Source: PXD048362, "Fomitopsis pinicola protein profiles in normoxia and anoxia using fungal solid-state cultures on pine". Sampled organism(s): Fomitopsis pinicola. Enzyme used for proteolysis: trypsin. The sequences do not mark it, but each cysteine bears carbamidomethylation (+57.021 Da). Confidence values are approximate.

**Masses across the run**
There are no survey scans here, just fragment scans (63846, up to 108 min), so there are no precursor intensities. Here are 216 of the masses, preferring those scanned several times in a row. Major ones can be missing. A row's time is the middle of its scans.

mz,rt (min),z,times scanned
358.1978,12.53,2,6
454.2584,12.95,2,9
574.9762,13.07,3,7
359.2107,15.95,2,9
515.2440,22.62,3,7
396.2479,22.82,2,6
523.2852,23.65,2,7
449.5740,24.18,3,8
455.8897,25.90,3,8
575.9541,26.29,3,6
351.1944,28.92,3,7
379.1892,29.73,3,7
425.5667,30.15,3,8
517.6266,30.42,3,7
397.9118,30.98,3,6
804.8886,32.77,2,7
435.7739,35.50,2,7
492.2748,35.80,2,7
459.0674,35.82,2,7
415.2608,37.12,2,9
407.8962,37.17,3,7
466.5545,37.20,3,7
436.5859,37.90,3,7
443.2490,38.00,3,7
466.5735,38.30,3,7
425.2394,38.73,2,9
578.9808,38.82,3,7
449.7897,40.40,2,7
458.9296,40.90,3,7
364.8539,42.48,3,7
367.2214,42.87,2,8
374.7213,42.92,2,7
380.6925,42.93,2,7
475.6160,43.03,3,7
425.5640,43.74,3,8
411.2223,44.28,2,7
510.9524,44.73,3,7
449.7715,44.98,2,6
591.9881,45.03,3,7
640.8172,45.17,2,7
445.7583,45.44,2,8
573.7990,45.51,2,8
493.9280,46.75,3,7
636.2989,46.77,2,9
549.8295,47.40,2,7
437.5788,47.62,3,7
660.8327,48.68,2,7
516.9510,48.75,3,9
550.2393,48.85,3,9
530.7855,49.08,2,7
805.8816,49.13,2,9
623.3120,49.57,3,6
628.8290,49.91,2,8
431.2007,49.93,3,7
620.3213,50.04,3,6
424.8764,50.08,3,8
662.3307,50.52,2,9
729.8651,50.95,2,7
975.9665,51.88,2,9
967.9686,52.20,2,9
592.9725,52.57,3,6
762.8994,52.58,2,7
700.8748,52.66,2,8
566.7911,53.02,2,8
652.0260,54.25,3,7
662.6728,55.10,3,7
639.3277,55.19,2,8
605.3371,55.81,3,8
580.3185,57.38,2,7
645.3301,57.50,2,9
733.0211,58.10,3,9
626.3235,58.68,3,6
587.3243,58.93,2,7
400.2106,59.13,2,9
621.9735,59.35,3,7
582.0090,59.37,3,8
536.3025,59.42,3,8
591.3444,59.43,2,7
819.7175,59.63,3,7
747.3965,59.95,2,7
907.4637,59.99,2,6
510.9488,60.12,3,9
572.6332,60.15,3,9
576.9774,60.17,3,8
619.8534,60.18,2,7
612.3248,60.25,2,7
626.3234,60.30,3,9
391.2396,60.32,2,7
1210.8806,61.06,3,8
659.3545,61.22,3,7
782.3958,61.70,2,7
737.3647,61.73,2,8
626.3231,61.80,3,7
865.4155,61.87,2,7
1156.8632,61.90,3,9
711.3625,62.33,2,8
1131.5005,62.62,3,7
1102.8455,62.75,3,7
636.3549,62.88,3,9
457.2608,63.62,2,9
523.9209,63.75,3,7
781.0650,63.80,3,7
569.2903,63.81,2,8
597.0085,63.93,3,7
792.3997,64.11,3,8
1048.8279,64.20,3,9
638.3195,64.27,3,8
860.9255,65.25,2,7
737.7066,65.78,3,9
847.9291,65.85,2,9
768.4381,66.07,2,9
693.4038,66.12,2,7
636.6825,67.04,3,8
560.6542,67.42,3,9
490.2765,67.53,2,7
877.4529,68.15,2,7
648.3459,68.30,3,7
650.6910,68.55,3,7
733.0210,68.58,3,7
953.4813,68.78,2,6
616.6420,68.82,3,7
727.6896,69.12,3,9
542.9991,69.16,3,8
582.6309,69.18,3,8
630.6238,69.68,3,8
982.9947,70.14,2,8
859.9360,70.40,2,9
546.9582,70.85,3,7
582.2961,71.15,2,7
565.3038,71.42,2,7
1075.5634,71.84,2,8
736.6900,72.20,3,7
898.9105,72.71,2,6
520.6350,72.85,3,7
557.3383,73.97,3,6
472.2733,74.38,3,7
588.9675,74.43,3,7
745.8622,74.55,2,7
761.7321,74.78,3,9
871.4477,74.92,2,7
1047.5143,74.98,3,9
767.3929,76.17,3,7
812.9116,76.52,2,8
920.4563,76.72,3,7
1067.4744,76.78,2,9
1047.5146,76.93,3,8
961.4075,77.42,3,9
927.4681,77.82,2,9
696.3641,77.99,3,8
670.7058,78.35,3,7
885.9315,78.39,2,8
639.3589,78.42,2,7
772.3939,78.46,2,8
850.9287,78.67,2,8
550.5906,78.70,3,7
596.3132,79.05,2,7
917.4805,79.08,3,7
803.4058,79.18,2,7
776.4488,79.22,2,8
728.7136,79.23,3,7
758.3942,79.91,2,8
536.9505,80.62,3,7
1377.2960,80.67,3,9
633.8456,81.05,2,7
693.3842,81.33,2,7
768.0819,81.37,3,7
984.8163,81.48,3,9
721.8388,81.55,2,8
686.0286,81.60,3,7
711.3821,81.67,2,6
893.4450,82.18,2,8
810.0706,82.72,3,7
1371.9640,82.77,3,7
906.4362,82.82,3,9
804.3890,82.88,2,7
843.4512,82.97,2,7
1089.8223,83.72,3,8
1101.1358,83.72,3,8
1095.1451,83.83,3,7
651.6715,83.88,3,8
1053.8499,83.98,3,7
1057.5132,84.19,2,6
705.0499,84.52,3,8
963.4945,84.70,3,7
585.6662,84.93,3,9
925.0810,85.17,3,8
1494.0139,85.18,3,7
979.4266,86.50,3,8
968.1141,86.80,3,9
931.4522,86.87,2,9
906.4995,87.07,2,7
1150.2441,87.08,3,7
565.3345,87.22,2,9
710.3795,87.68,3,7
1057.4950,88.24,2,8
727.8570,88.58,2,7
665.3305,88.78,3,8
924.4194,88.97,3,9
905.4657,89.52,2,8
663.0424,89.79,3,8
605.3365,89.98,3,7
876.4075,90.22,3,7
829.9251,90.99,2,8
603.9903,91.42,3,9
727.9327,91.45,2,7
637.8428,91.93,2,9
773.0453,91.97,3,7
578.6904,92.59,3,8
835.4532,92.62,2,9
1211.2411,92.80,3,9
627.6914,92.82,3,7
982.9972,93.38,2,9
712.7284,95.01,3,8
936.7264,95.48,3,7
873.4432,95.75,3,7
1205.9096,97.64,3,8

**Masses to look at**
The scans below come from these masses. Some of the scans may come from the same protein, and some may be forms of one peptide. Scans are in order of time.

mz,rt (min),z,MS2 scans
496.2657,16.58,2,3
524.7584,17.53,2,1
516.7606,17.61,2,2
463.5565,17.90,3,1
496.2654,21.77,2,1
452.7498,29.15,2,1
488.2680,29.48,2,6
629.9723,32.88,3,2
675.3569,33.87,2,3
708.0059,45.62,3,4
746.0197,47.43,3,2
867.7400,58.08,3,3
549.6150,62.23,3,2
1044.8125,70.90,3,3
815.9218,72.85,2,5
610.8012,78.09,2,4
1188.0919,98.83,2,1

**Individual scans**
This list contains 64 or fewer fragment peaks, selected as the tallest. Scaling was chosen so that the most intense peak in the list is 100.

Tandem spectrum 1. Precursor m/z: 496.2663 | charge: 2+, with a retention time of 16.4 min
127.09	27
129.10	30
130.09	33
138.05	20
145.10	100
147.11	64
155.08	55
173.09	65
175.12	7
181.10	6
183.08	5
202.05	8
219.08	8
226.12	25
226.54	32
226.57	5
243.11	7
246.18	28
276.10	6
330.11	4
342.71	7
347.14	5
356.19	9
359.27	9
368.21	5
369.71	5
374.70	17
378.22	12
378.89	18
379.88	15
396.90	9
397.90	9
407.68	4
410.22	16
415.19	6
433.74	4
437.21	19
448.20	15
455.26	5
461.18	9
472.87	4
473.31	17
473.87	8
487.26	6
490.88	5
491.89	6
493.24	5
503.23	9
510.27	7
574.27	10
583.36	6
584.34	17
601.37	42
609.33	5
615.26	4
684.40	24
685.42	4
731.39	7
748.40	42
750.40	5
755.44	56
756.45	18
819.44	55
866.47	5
Assigned peaks: 147.11 (y1 +K) | 246.18 (y2 +V) | 359.27 (y3 +L) | 473.31 (y4 +N) | 601.37 (y5 +Q) | 748.40 (y6 +M(ox)) | 374.70 (y6++) | 819.44 (y7 +A) | 410.22 (y7++) | 173.09 (b2 +AT) | 129.10 (y1-H2O) | 130.09 (y1-NH3) | 584.34 (y5-NH3) | 684.40 (y6-CH4SO) | 342.71 (y6-CH4SO++) | 755.44 (y7-CH4SO) | 378.22 (y7-CH4SO++) | 155.08 (b2-H2O) | 226.12 (b3-H2O) | 145.10 (a2) | 487.26 (p-H2O++) | 219.08 (AM(ox) internal) | 243.11 (QN internal) | 276.10 (M(ox)Q internal) | 347.14 (AM(ox)Q internal) | 356.19 (QNL internal) | 455.26 (QNLV internal) | 461.18 (AM(ox)QN internal) | 503.23 (M(ox)QNL internal)
Suggested sequence: ATAM(ox)QNLVK
P(correct): 0.99
Close rivals: none found
Source protein: Beta-xylanase (FOMPIDRAFT_114031, S8EHI0, Fomitopsis schrenkii)

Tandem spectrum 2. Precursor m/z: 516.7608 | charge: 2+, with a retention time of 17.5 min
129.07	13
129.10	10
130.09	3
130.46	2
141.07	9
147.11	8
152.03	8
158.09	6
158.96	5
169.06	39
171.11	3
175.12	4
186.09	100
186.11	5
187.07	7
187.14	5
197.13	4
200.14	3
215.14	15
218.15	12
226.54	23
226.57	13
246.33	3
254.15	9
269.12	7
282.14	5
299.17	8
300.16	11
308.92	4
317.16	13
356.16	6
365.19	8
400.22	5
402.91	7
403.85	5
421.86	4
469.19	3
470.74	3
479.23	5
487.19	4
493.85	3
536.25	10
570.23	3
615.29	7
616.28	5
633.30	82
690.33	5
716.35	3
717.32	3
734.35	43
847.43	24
Assigned peaks: 147.11 (y1 +K) | 365.19 (y3 +SM) | 479.23 (y4 +N) | 536.25 (y5 +G) | 633.30 (y6 +P) | 317.16 (y6++) | 734.35 (y7 +T) | 847.43 (y8 +I) | 186.09 (b2 +GQ) | 299.17 (b3 +I) | 400.22 (b4 +T) | 129.10 (y1-H2O) | 130.09 (y1-NH3) | 615.29 (y6-H2O) | 616.28 (y6-NH3) | 716.35 (y7-H2O) | 717.32 (y7-NH3) | 169.06 (b2-NH3) | 282.14 (b3-NH3) | 158.09 (a2) | 187.14 (IT-CO internal) | 197.13 (IT-H2O internal) | 215.14 (IT internal) | 269.12 (PGN internal) | 356.16 (PGNS internal) | 487.19 (PGNSM internal)
Suggested sequence: GQITPGNSMK
P(correct): 0.50
Close rivals: GQLTPGNSMK 0.50
Source protein: Beta-xylanase (FOMPIDRAFT_114031, S8EHI0, Fomitopsis schrenkii)

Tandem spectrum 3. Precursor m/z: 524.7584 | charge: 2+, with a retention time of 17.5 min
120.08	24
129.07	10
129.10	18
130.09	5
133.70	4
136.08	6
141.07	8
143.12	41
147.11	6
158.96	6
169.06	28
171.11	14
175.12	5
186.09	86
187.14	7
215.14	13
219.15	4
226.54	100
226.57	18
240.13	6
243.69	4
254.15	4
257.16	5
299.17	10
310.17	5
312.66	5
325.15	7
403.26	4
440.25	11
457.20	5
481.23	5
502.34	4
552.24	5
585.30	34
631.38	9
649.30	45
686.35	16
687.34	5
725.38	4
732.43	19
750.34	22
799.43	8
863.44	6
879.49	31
Assigned peaks: 147.11 (y1 +K) | 552.24 (y5) | 649.30 (y6 +P) | 325.15 (y6++) | 750.34 (y7 +T) | 863.44 (y8 +I) | 186.09 (b2 +GQ) | 299.17 (b3 +I) | 129.10 (y1-H2O) | 130.09 (y1-NH3) | 585.30 (y6-CH4SO) | 686.35 (y7-CH4SO) | 799.43 (y8-CH4SO) | 169.06 (b2-NH3) | 440.25 (QITP internal)
Suggested sequence: GQITPGNSM(ox)K
P(correct): 0.50
Close rivals: GQLTPGNSM(ox)K 0.50
Source protein: Beta-xylanase (FOMPIDRAFT_114031, S8EHI0, Fomitopsis schrenkii)

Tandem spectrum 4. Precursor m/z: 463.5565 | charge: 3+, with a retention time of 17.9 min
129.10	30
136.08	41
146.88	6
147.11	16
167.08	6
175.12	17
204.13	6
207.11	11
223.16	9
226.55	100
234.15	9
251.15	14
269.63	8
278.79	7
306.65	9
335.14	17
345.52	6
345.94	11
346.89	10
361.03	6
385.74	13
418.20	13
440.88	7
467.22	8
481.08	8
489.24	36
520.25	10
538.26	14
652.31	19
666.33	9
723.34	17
Assigned peaks: 175.12 (y1 +R) | 418.20 (y3 +NE) | 489.24 (y4 +A) | 652.31 (y5 +Y) | 723.34 (y6 +A) | 251.15 (b2 +HI) | 467.22 (b4 +DT) | 538.26 (b5 +A) | 269.63 (b5++) | 666.33 (b6 +Q) | 520.25 (b5-H2O) | 223.16 (a2) | 136.08 (Imm-Y)
Suggested sequence: HIDTAQAYANER
P(correct): 0.99
Close rivals: none found
Source protein: NADP-dependent oxidoreductase domain-containing protein (FOMPIDRAFT_128439, S8FL78, Fomitopsis schrenkii)

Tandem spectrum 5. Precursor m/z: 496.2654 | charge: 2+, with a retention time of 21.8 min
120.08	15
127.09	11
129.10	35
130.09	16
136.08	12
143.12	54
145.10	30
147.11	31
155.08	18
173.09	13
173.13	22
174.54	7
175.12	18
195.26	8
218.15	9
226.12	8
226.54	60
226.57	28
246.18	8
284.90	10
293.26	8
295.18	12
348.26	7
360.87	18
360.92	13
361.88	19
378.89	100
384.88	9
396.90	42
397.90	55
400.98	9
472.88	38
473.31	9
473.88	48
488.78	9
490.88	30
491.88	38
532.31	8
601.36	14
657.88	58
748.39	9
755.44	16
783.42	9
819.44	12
Same precursor as scan 1, but 5 min later. The peaks in common include that scan's b2, y1, y2, y4, y5, y6 and y7.
Assigned peaks: 147.11 (y1 +K) | 246.18 (y2 +V) | 473.31 (y4 +NL) | 601.36 (y5 +Q) | 748.39 (y6 +M(ox)) | 819.44 (y7 +A) | 173.09 (b2 +AT) | 129.10 (y1-H2O) | 130.09 (y1-NH3) | 755.44 (y7-CH4SO) | 155.08 (b2-H2O) | 226.12 (b3-H2O) | 145.10 (a2)
Suggested sequence: ATAM(ox)QNLVK
P(correct): 0.99
Close rivals: none found
Source protein: Beta-xylanase (FOMPIDRAFT_114031, S8EHI0, Fomitopsis schrenkii)

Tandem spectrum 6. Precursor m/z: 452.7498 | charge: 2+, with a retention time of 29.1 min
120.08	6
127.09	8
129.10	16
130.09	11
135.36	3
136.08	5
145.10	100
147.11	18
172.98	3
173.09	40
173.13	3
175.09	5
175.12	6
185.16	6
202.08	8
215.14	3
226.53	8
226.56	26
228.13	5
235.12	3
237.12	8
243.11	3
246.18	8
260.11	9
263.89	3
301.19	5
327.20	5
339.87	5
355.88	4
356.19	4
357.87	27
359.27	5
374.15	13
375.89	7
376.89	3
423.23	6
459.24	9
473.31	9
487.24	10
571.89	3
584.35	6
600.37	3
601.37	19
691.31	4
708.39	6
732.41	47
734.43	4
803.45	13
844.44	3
Against scan 5, this peptide measures about 87.03 Da lighter. Recurring here: scan 5's y1, y2, y4 and y5. Shifted by that mass: that scan's y7 to 732.41 (y6 here).
Assigned peaks: 147.11 (y1 +K) | 246.18 (y2 +V) | 359.27 (y3 +L) | 473.31 (y4 +N) | 601.37 (y5 +Q) | 301.19 (y5++) | 732.41 (y6 +M) | 803.45 (y7 +A) | 173.09 (b2 +TA) | 129.10 (y1-H2O) | 130.09 (y1-NH3) | 584.35 (y5-NH3) | 145.10 (a2) | 228.13 (NL internal) | 243.11 (QN internal) | 260.11 (MQ internal) | 327.20 (NLV internal) | 356.19 (QNL internal) | 374.15 (MQN internal) | 487.24 (MQNL internal)
Suggested sequence: TAMQNLVK
P(correct): 0.99
Close rivals: none found
Source protein: Beta-xylanase (FOMPIDRAFT_114031, S8EHI0, Fomitopsis schrenkii)

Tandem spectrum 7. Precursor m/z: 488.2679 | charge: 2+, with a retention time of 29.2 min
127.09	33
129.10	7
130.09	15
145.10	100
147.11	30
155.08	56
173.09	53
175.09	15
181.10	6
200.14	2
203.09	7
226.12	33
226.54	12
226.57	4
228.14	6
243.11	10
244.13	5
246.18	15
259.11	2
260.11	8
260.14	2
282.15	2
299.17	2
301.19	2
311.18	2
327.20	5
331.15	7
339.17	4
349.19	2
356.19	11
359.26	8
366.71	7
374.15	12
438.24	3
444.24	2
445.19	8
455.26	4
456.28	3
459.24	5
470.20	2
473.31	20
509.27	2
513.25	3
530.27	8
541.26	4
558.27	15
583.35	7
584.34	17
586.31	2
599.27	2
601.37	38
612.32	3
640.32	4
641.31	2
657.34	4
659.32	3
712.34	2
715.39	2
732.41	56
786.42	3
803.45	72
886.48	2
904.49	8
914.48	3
Compared with scan 5, the neutral mass is about 16.00 Da lighter. The peaks in common include scan 5's b2, y1, y2, y4 and y5. Moved by the same mass: scan 5's y6 to 732.41, y7 to 803.45.
Assigned peaks: 147.11 (y1 +K) | 246.18 (y2 +V) | 359.26 (y3 +L) | 473.31 (y4 +N) | 601.37 (y5 +Q) | 301.19 (y5++) | 732.41 (y6 +M) | 366.71 (y6++) | 803.45 (y7 +A) | 904.49 (y8 +T) | 173.09 (b2 +AT) | 244.13 (b3 +A) | 129.10 (y1-H2O) | 130.09 (y1-NH3) | 456.28 (y4-NH3) | 584.34 (y5-NH3) | 715.39 (y6-NH3) | 786.42 (y7-NH3) | 886.48 (y8-H2O) | 155.08 (b2-H2O) | 226.12 (b3-H2O) | 145.10 (a2) | 175.09 (AM-CO internal) | 200.14 (NL-CO internal) | 203.09 (AM internal) | 228.14 (NL internal) | 243.11 (QN internal) | 260.11 (MQ internal) | 327.20 (NLV internal) | 331.15 (AMQ internal) | 356.19 (QNL internal) | 374.15 (MQN internal) | 445.19 (AMQN internal) | 455.26 (QNLV internal)
Suggested sequence: ATAMQNLVK
P(correct): 0.99
Close rivals: none found
Source protein: Beta-xylanase (FOMPIDRAFT_114031, S8EHI0, Fomitopsis schrenkii)

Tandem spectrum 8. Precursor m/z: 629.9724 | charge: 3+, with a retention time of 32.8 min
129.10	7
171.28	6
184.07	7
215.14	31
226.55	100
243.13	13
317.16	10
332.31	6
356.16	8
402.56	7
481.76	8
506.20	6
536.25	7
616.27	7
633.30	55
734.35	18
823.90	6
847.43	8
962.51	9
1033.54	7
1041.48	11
Assigned peaks: 536.25 (y5) | 633.30 (y6 +P) | 317.16 (y6++) | 734.35 (y7 +T) | 847.43 (y8 +I) | 243.13 (b2 +LE) | 1041.48 (b9) | 129.10 (y1-H2O) | 616.27 (y6-NH3) | 215.14 (a2) | 356.16 (PGNS internal)
Suggested sequence: LENSQHFGQITPGNSMK
P(correct): 0.90
Close rivals: none found
Source protein: Beta-xylanase (FOMPIDRAFT_114031, S8EHI0, Fomitopsis schrenkii)

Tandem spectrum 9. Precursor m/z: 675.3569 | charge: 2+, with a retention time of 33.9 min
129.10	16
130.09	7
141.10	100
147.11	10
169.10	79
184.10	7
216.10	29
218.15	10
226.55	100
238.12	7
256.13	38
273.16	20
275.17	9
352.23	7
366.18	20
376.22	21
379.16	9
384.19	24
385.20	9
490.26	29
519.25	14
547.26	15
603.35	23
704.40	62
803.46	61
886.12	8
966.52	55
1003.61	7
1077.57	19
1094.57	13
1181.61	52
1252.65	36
Assigned peaks: 147.11 (y1 +K) | 218.15 (y2 +A) | 275.17 (y3 +G) | 376.22 (y4 +T) | 490.26 (y5 +N) | 603.35 (y6 +L) | 704.40 (y7 +T) | 803.46 (y8 +V) | 966.52 (y9 +Y) | 1094.57 (y10 +Q) | 1181.61 (y11 +S) | 1252.65 (y12 +A) | 169.10 (b2 +PA) | 256.13 (b3 +S) | 384.19 (b4 +Q) | 547.26 (b5 +Y) | 129.10 (y1-H2O) | 130.09 (y1-NH3) | 1077.57 (y10-NH3) | 238.12 (b3-H2O) | 366.18 (b4-H2O) | 141.10 (a2) | 519.25 (a5) | 216.10 (SQ internal) | 379.16 (SQY internal)
Suggested sequence: PASQYVTLNTGAK
P(correct): 0.99
Close rivals: none found
Source protein: NADP-dependent oxidoreductase domain-containing protein (FOMPIDRAFT_128439, S8FL78, Fomitopsis schrenkii)

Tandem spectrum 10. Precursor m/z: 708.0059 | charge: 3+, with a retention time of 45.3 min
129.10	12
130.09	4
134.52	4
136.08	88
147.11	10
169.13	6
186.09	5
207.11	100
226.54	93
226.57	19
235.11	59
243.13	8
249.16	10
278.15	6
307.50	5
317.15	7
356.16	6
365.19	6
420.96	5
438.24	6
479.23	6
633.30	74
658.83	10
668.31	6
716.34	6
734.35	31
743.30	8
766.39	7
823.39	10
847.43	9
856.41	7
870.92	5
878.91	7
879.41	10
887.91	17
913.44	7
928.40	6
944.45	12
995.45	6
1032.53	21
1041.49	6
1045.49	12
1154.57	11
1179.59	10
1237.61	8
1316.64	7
Compared with scan 8, this peptide measures about 234.10 Da heavier. The peaks in common include that scan's y6, y6++, y7 and y8.
Assigned peaks: 147.11 (y1 +K) | 278.15 (y2 +M) | 365.19 (y3 +S) | 479.23 (y4 +N) | 633.30 (y6 +PG) | 317.15 (y6++) | 734.35 (y7 +T) | 847.43 (y8 +I) | 1032.53 (y10 +GQ) | 1179.59 (y11 +F) | 1316.64 (y12 +H) | 658.83 (y12++) | 823.39 (y15++ +NSQ) | 887.91 (y16++ +E) | 944.45 (y17++ +L) | 235.11 (b2 +AY) | 879.41 (b16++) | 129.10 (y1-H2O) | 130.09 (y1-NH3) | 716.34 (y7-H2O) | 878.91 (y16-H2O++) | 207.11 (a2) | 186.09 (GQ internal) | 243.13 (LE internal) | 356.16 (PGNS internal) | 136.08 (Imm-Y)
Suggested sequence: AYLENSQHFGQITPGNSMK
P(correct): 0.99
Close rivals: none found
Source protein: Beta-xylanase (FOMPIDRAFT_114031, S8EHI0, Fomitopsis schrenkii)

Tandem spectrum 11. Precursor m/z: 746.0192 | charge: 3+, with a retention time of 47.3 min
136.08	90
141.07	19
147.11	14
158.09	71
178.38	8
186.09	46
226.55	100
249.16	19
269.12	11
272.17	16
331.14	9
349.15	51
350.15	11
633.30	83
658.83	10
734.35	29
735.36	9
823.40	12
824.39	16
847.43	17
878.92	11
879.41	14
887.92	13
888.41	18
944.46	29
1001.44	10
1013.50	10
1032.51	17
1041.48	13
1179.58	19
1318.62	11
Compared with scan 10, this peptide measures about 114.04 Da heavier. The peaks in common include that scan's y7, y8, y10, y11, y12++, y15++, y16++ and y17++. Shifted by that mass: that scan's b2 to 349.15 (b3 here).
Assigned peaks: 147.11 (y1 +K) | 633.30 (y6) | 734.35 (y7 +T) | 847.43 (y8 +I) | 1032.51 (y10 +GQ) | 1179.58 (y11 +F) | 658.83 (y12++ +H) | 823.40 (y15++ +NSQ) | 887.92 (y16++ +E) | 944.46 (y17++ +L) | 186.09 (b2 +NA) | 349.15 (b3 +Y) | 879.41 (b16++) | 878.92 (y16-H2O++) | 331.14 (b3-H2O) | 158.09 (a2) | 269.12 (PGN internal) | 136.08 (Imm-Y) | 888.41 (y16++ 13C)
Suggested sequence: NAYLENSQHFGQITPGNSMK
P(correct): 0.99
Close rivals: none found
Source protein: Beta-xylanase (FOMPIDRAFT_114031, S8EHI0, Fomitopsis schrenkii)

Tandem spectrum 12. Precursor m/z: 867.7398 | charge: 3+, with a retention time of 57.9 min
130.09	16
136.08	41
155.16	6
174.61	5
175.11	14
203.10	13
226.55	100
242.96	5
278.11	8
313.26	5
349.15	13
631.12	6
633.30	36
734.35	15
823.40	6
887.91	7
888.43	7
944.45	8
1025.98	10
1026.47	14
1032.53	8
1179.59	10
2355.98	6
Compared with scan 11, the neutral mass is about 365.16 Da heavier. The peaks in common include that scan's y6, y7, y10, y11, y15++, y16++ and y17++.
Assigned peaks: 633.30 (y6) | 734.35 (y7 +T) | 1032.53 (y10 +GQI) | 1179.59 (y11 +F) | 823.40 (y15++) | 887.91 (y16++ +E) | 944.45 (y17++ +L) | 1025.98 (y18++ +Y) | 203.10 (b2 +TT) | 130.09 (y1-NH3) | 175.11 (a2) | 278.11 (YN internal) | 349.15 (YNA internal) | 136.08 (Imm-Y)
Suggested sequence: TTYNAYLENSQHFGQITPGNSMK
P(correct): 0.90
Close rivals: none found
Source protein: Beta-xylanase (FOMPIDRAFT_114031, S8EHI0, Fomitopsis schrenkii)

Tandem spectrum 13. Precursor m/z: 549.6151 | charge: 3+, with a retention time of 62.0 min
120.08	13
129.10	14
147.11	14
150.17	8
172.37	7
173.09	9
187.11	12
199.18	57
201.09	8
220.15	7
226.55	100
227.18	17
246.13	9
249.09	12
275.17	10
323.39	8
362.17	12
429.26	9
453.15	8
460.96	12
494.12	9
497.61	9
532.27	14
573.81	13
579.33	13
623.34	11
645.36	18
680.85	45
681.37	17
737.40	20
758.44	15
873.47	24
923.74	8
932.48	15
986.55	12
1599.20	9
Assigned peaks: 147.11 (y1 +K) | 275.17 (y2 +Q) | 532.27 (y4 +EQ) | 645.36 (y5 +L) | 758.44 (y6 +L) | 249.09 (b2 +M(ox)T) | 362.17 (b3 +L) | 129.10 (y1-H2O)
Suggested sequence: M(ox)TLPETAELLEQQK
P(correct): 0.99
Close rivals: none found
Source protein: Beta-xylanase (FOMPIDRAFT_114031, S8EHI0, Fomitopsis schrenkii)

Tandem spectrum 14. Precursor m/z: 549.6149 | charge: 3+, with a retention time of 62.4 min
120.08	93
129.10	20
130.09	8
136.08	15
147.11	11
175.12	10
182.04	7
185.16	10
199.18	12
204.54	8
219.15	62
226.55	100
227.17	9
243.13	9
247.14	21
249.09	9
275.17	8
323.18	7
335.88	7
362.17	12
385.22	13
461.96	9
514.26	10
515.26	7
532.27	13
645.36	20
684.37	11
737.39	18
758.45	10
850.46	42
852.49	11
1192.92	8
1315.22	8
Same precursor as scan 13 and at about the same time. Shared peaks include that scan's b2, b3, y1, y2, y4, y5 and y6.
Assigned peaks: 147.11 (y1 +K) | 275.17 (y2 +Q) | 532.27 (y4 +EQ) | 645.36 (y5 +L) | 323.18 (y5++) | 758.45 (y6 +L) | 249.09 (b2 +M(ox)T) | 362.17 (b3 +L) | 129.10 (y1-H2O) | 130.09 (y1-NH3) | 385.22 (y3-H2O) | 514.26 (y4-H2O)
Suggested sequence: M(ox)TLPETAELLEQQK
P(correct): 0.99
Close rivals: none found
Source protein: Beta-xylanase (FOMPIDRAFT_114031, S8EHI0, Fomitopsis schrenkii)

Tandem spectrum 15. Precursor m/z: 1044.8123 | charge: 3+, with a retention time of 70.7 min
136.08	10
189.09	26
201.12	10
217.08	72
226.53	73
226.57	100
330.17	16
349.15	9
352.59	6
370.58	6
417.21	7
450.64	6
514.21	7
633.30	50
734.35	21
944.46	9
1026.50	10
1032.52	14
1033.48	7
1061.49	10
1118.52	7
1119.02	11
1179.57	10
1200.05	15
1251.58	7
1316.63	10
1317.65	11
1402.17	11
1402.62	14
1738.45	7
Relative to scan 12, the neutral mass is about 531.22 Da heavier. Recurring here: scan 12's y6, y7, y10, y11 and y17++.
Assigned peaks: 633.30 (y6) | 734.35 (y7 +T) | 1032.52 (y10 +GQI) | 1179.57 (y11 +F) | 1316.63 (y12 +H) | 944.46 (y17++) | 1061.49 (y19++ +AY) | 1118.52 (y20++ +N) | 217.08 (b2 +SE) | 330.17 (b3 +L) | 417.21 (b4 +S) | 1200.05 (b21++) | 514.21 (b5-H2O) | 189.09 (a2) | 201.12 (LS internal) | 349.15 (YNA internal) | 136.08 (Imm-Y) | 1119.02 (y20++ 13C)
Suggested sequence: SELSDTTYNAYLENSQHFGQITPGNSMK
P(correct): 0.90
Close rivals: none found
Source protein: Beta-xylanase (FOMPIDRAFT_114031, S8EHI0, Fomitopsis schrenkii)

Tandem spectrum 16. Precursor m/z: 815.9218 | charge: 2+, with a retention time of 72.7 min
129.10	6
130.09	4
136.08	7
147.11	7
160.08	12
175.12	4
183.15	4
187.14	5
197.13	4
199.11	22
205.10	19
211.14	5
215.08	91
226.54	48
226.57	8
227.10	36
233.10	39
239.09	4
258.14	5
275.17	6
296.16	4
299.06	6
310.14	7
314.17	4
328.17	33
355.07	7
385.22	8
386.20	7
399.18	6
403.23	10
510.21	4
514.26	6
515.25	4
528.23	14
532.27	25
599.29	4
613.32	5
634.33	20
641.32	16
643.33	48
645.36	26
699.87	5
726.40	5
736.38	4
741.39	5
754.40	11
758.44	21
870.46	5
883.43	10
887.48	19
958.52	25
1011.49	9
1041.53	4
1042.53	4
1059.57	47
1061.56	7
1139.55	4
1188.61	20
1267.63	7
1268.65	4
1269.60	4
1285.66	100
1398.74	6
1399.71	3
Compared with scan 14, this peptide measures about 15.99 Da lighter. Shared peaks include that scan's y1, y2, y4, y5 and y6. Moved by the same mass: scan 14's b2 to 233.10.
Assigned peaks: 147.11 (y1 +K) | 275.17 (y2 +Q) | 403.23 (y3 +Q) | 532.27 (y4 +E) | 645.36 (y5 +L) | 758.44 (y6 +L) | 887.48 (y7 +E) | 958.52 (y8 +A) | 1059.57 (y9 +T) | 1188.61 (y10 +E) | 1285.66 (y11 +P) | 643.33 (y11++) | 1398.74 (y12 +L) | 699.87 (y12++) | 233.10 (b2 +MT) | 129.10 (y1-H2O) | 130.09 (y1-NH3) | 258.14 (y2-NH3) | 385.22 (y3-H2O) | 386.20 (y3-NH3) | 514.26 (y4-H2O) | 515.25 (y4-NH3) | 870.46 (y7-NH3) | 1042.53 (y9-NH3) | 1268.65 (y11-NH3) | 634.33 (y11-H2O++) | 741.39 (y13-H2O++) | 215.08 (b2-H2O) | 328.17 (b3-H2O) | 205.10 (a2) | 183.15 (LP-CO internal) | 199.11 (PE-CO internal) | 211.14 (LP internal) | 227.10 (PE internal) | 296.16 (AEL-H2O internal) | 314.17 (AEL internal) | 399.18 (PETA internal) | 528.23 (PETAE internal) | 641.32 (PETAEL internal)
Suggested sequence: MTLPETAELLEQQK
P(correct): 0.99
Close rivals: none found
Source protein: Beta-xylanase (FOMPIDRAFT_114031, S8EHI0, Fomitopsis schrenkii)

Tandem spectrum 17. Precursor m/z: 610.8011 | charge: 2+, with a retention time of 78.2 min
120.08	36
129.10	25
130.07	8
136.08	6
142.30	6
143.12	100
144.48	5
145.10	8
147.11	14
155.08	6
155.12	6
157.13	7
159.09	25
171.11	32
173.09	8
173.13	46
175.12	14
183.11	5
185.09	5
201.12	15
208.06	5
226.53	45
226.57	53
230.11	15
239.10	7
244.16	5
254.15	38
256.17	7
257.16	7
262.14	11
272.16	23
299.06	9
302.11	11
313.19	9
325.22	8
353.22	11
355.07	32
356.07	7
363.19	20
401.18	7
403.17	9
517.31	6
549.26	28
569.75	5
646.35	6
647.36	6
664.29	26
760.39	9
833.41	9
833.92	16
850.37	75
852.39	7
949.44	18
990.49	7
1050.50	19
Assigned peaks: 147.11 (y1 +K) | 262.14 (y2 +D) | 363.19 (y3 +T) | 549.26 (y4 +W) | 664.29 (y5 +D) | 850.37 (y6 +W) | 949.44 (y7 +V) | 1050.50 (y8 +T) | 171.11 (b2 +GI) | 272.16 (b3 +T) | 129.10 (y1-H2O) | 254.15 (b3-H2O) | 353.22 (b4-H2O) | 143.12 (a2) | 244.16 (a3) | 173.13 (TV-CO internal) | 183.11 (TV-H2O internal) | 201.12 (TV internal) | 302.11 (WD internal) | 401.18 (VWD internal) | 159.09 (Imm-W)
Suggested sequence: GITVWDWTDK
P(correct): 0.99
Close rivals: none found
Source protein: Beta-xylanase (FOMPIDRAFT_114031, S8EHI0, Fomitopsis schrenkii)

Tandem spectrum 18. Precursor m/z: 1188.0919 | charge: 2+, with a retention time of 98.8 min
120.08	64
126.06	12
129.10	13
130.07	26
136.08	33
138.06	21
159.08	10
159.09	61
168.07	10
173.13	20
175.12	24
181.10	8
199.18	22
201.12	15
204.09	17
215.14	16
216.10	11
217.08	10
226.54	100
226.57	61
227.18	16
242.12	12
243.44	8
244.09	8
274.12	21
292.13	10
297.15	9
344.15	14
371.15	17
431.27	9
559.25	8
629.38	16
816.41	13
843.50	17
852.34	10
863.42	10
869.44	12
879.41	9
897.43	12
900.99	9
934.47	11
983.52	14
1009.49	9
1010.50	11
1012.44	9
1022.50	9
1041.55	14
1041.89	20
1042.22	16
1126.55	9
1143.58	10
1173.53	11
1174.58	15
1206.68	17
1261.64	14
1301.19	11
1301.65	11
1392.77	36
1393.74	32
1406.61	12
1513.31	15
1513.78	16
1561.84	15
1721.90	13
Assigned peaks: 175.12 (y1 +R) | 629.38 (y6) | 843.50 (y8 +TI) | 1206.68 (y11 +SYI) | 1392.77 (y13 +GE) | 1721.90 (y16 +DTL) | 344.15 (b3 +EDV) | 934.47 (y17-NH3++) | 852.34 (b7-H2O) | 217.08 (a2) | 120.08 (Imm-F) | 136.08 (Imm-Y)
Suggested sequence: EDVFYDTLGESYITIALQAAR
P(correct): 0.80
Close rivals: none found
Source protein: Beta-xylanase (FOMPIDRAFT_114031, S8EHI0, Fomitopsis schrenkii), if the peptide is right

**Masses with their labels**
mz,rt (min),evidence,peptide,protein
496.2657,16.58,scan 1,ATAM(ox)QNLVK,Beta-xylanase (S8EHI0)
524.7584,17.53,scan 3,GQITPGNSM(ox)K (I or L uncertain),Beta-xylanase (S8EHI0)
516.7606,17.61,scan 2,GQITPGNSMK (I or L uncertain),Beta-xylanase (S8EHI0)
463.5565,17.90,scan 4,HIDTAQAYANER,NADP-dependent oxidoreductase domain-containing protein (S8FL78)
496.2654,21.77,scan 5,ATAM(ox)QNLVK,Beta-xylanase (S8EHI0)
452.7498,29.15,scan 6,TAMQNLVK,Beta-xylanase (S8EHI0)
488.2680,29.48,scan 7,ATAMQNLVK,Beta-xylanase (S8EHI0)
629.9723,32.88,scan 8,LENSQHFGQITPGNSMK,Beta-xylanase (S8EHI0)
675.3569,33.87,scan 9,PASQYVTLNTGAK,NADP-dependent oxidoreductase domain-containing protein (S8FL78)
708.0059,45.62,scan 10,AYLENSQHFGQITPGNSMK,Beta-xylanase (S8EHI0)
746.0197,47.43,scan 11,NAYLENSQHFGQITPGNSMK,Beta-xylanase (S8EHI0)
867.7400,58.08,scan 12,TTYNAYLENSQHFGQITPGNSMK,Beta-xylanase (S8EHI0)
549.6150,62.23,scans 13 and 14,M(ox)TLPETAELLEQQK,Beta-xylanase (S8EHI0)
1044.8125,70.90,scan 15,SELSDTTYNAYLENSQHFGQITPGNSMK,Beta-xylanase (S8EHI0)
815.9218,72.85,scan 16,MTLPETAELLEQQK,Beta-xylanase (S8EHI0)
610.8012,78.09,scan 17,GITVWDWTDK,Beta-xylanase (S8EHI0)
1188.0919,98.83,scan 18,EDVFYDTLGESYITIALQAAR (uncertain),"Beta-xylanase (S8EHI0), if the peptide is right"

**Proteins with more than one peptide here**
- Scans 1, 2, 3, 5, 6, 7, 8, 10, 11, 12, 13, 14, 15, 16 and 17: 10 peptides of Beta-xylanase (FOMPIDRAFT_114031, S8EHI0, Fomitopsis schrenkii). These scans cover residues 62-89, 198-206, 256-269 and 279-288 of its 328 residues. Scan 18 may belong here too.
- Scans 4 and 9: 2 peptides of NADP-dependent oxidoreductase domain-containing protein (FOMPIDRAFT_128439, S8FL78, Fomitopsis schrenkii). These scans cover residues 2-14 and 44-55 of its 294 residues.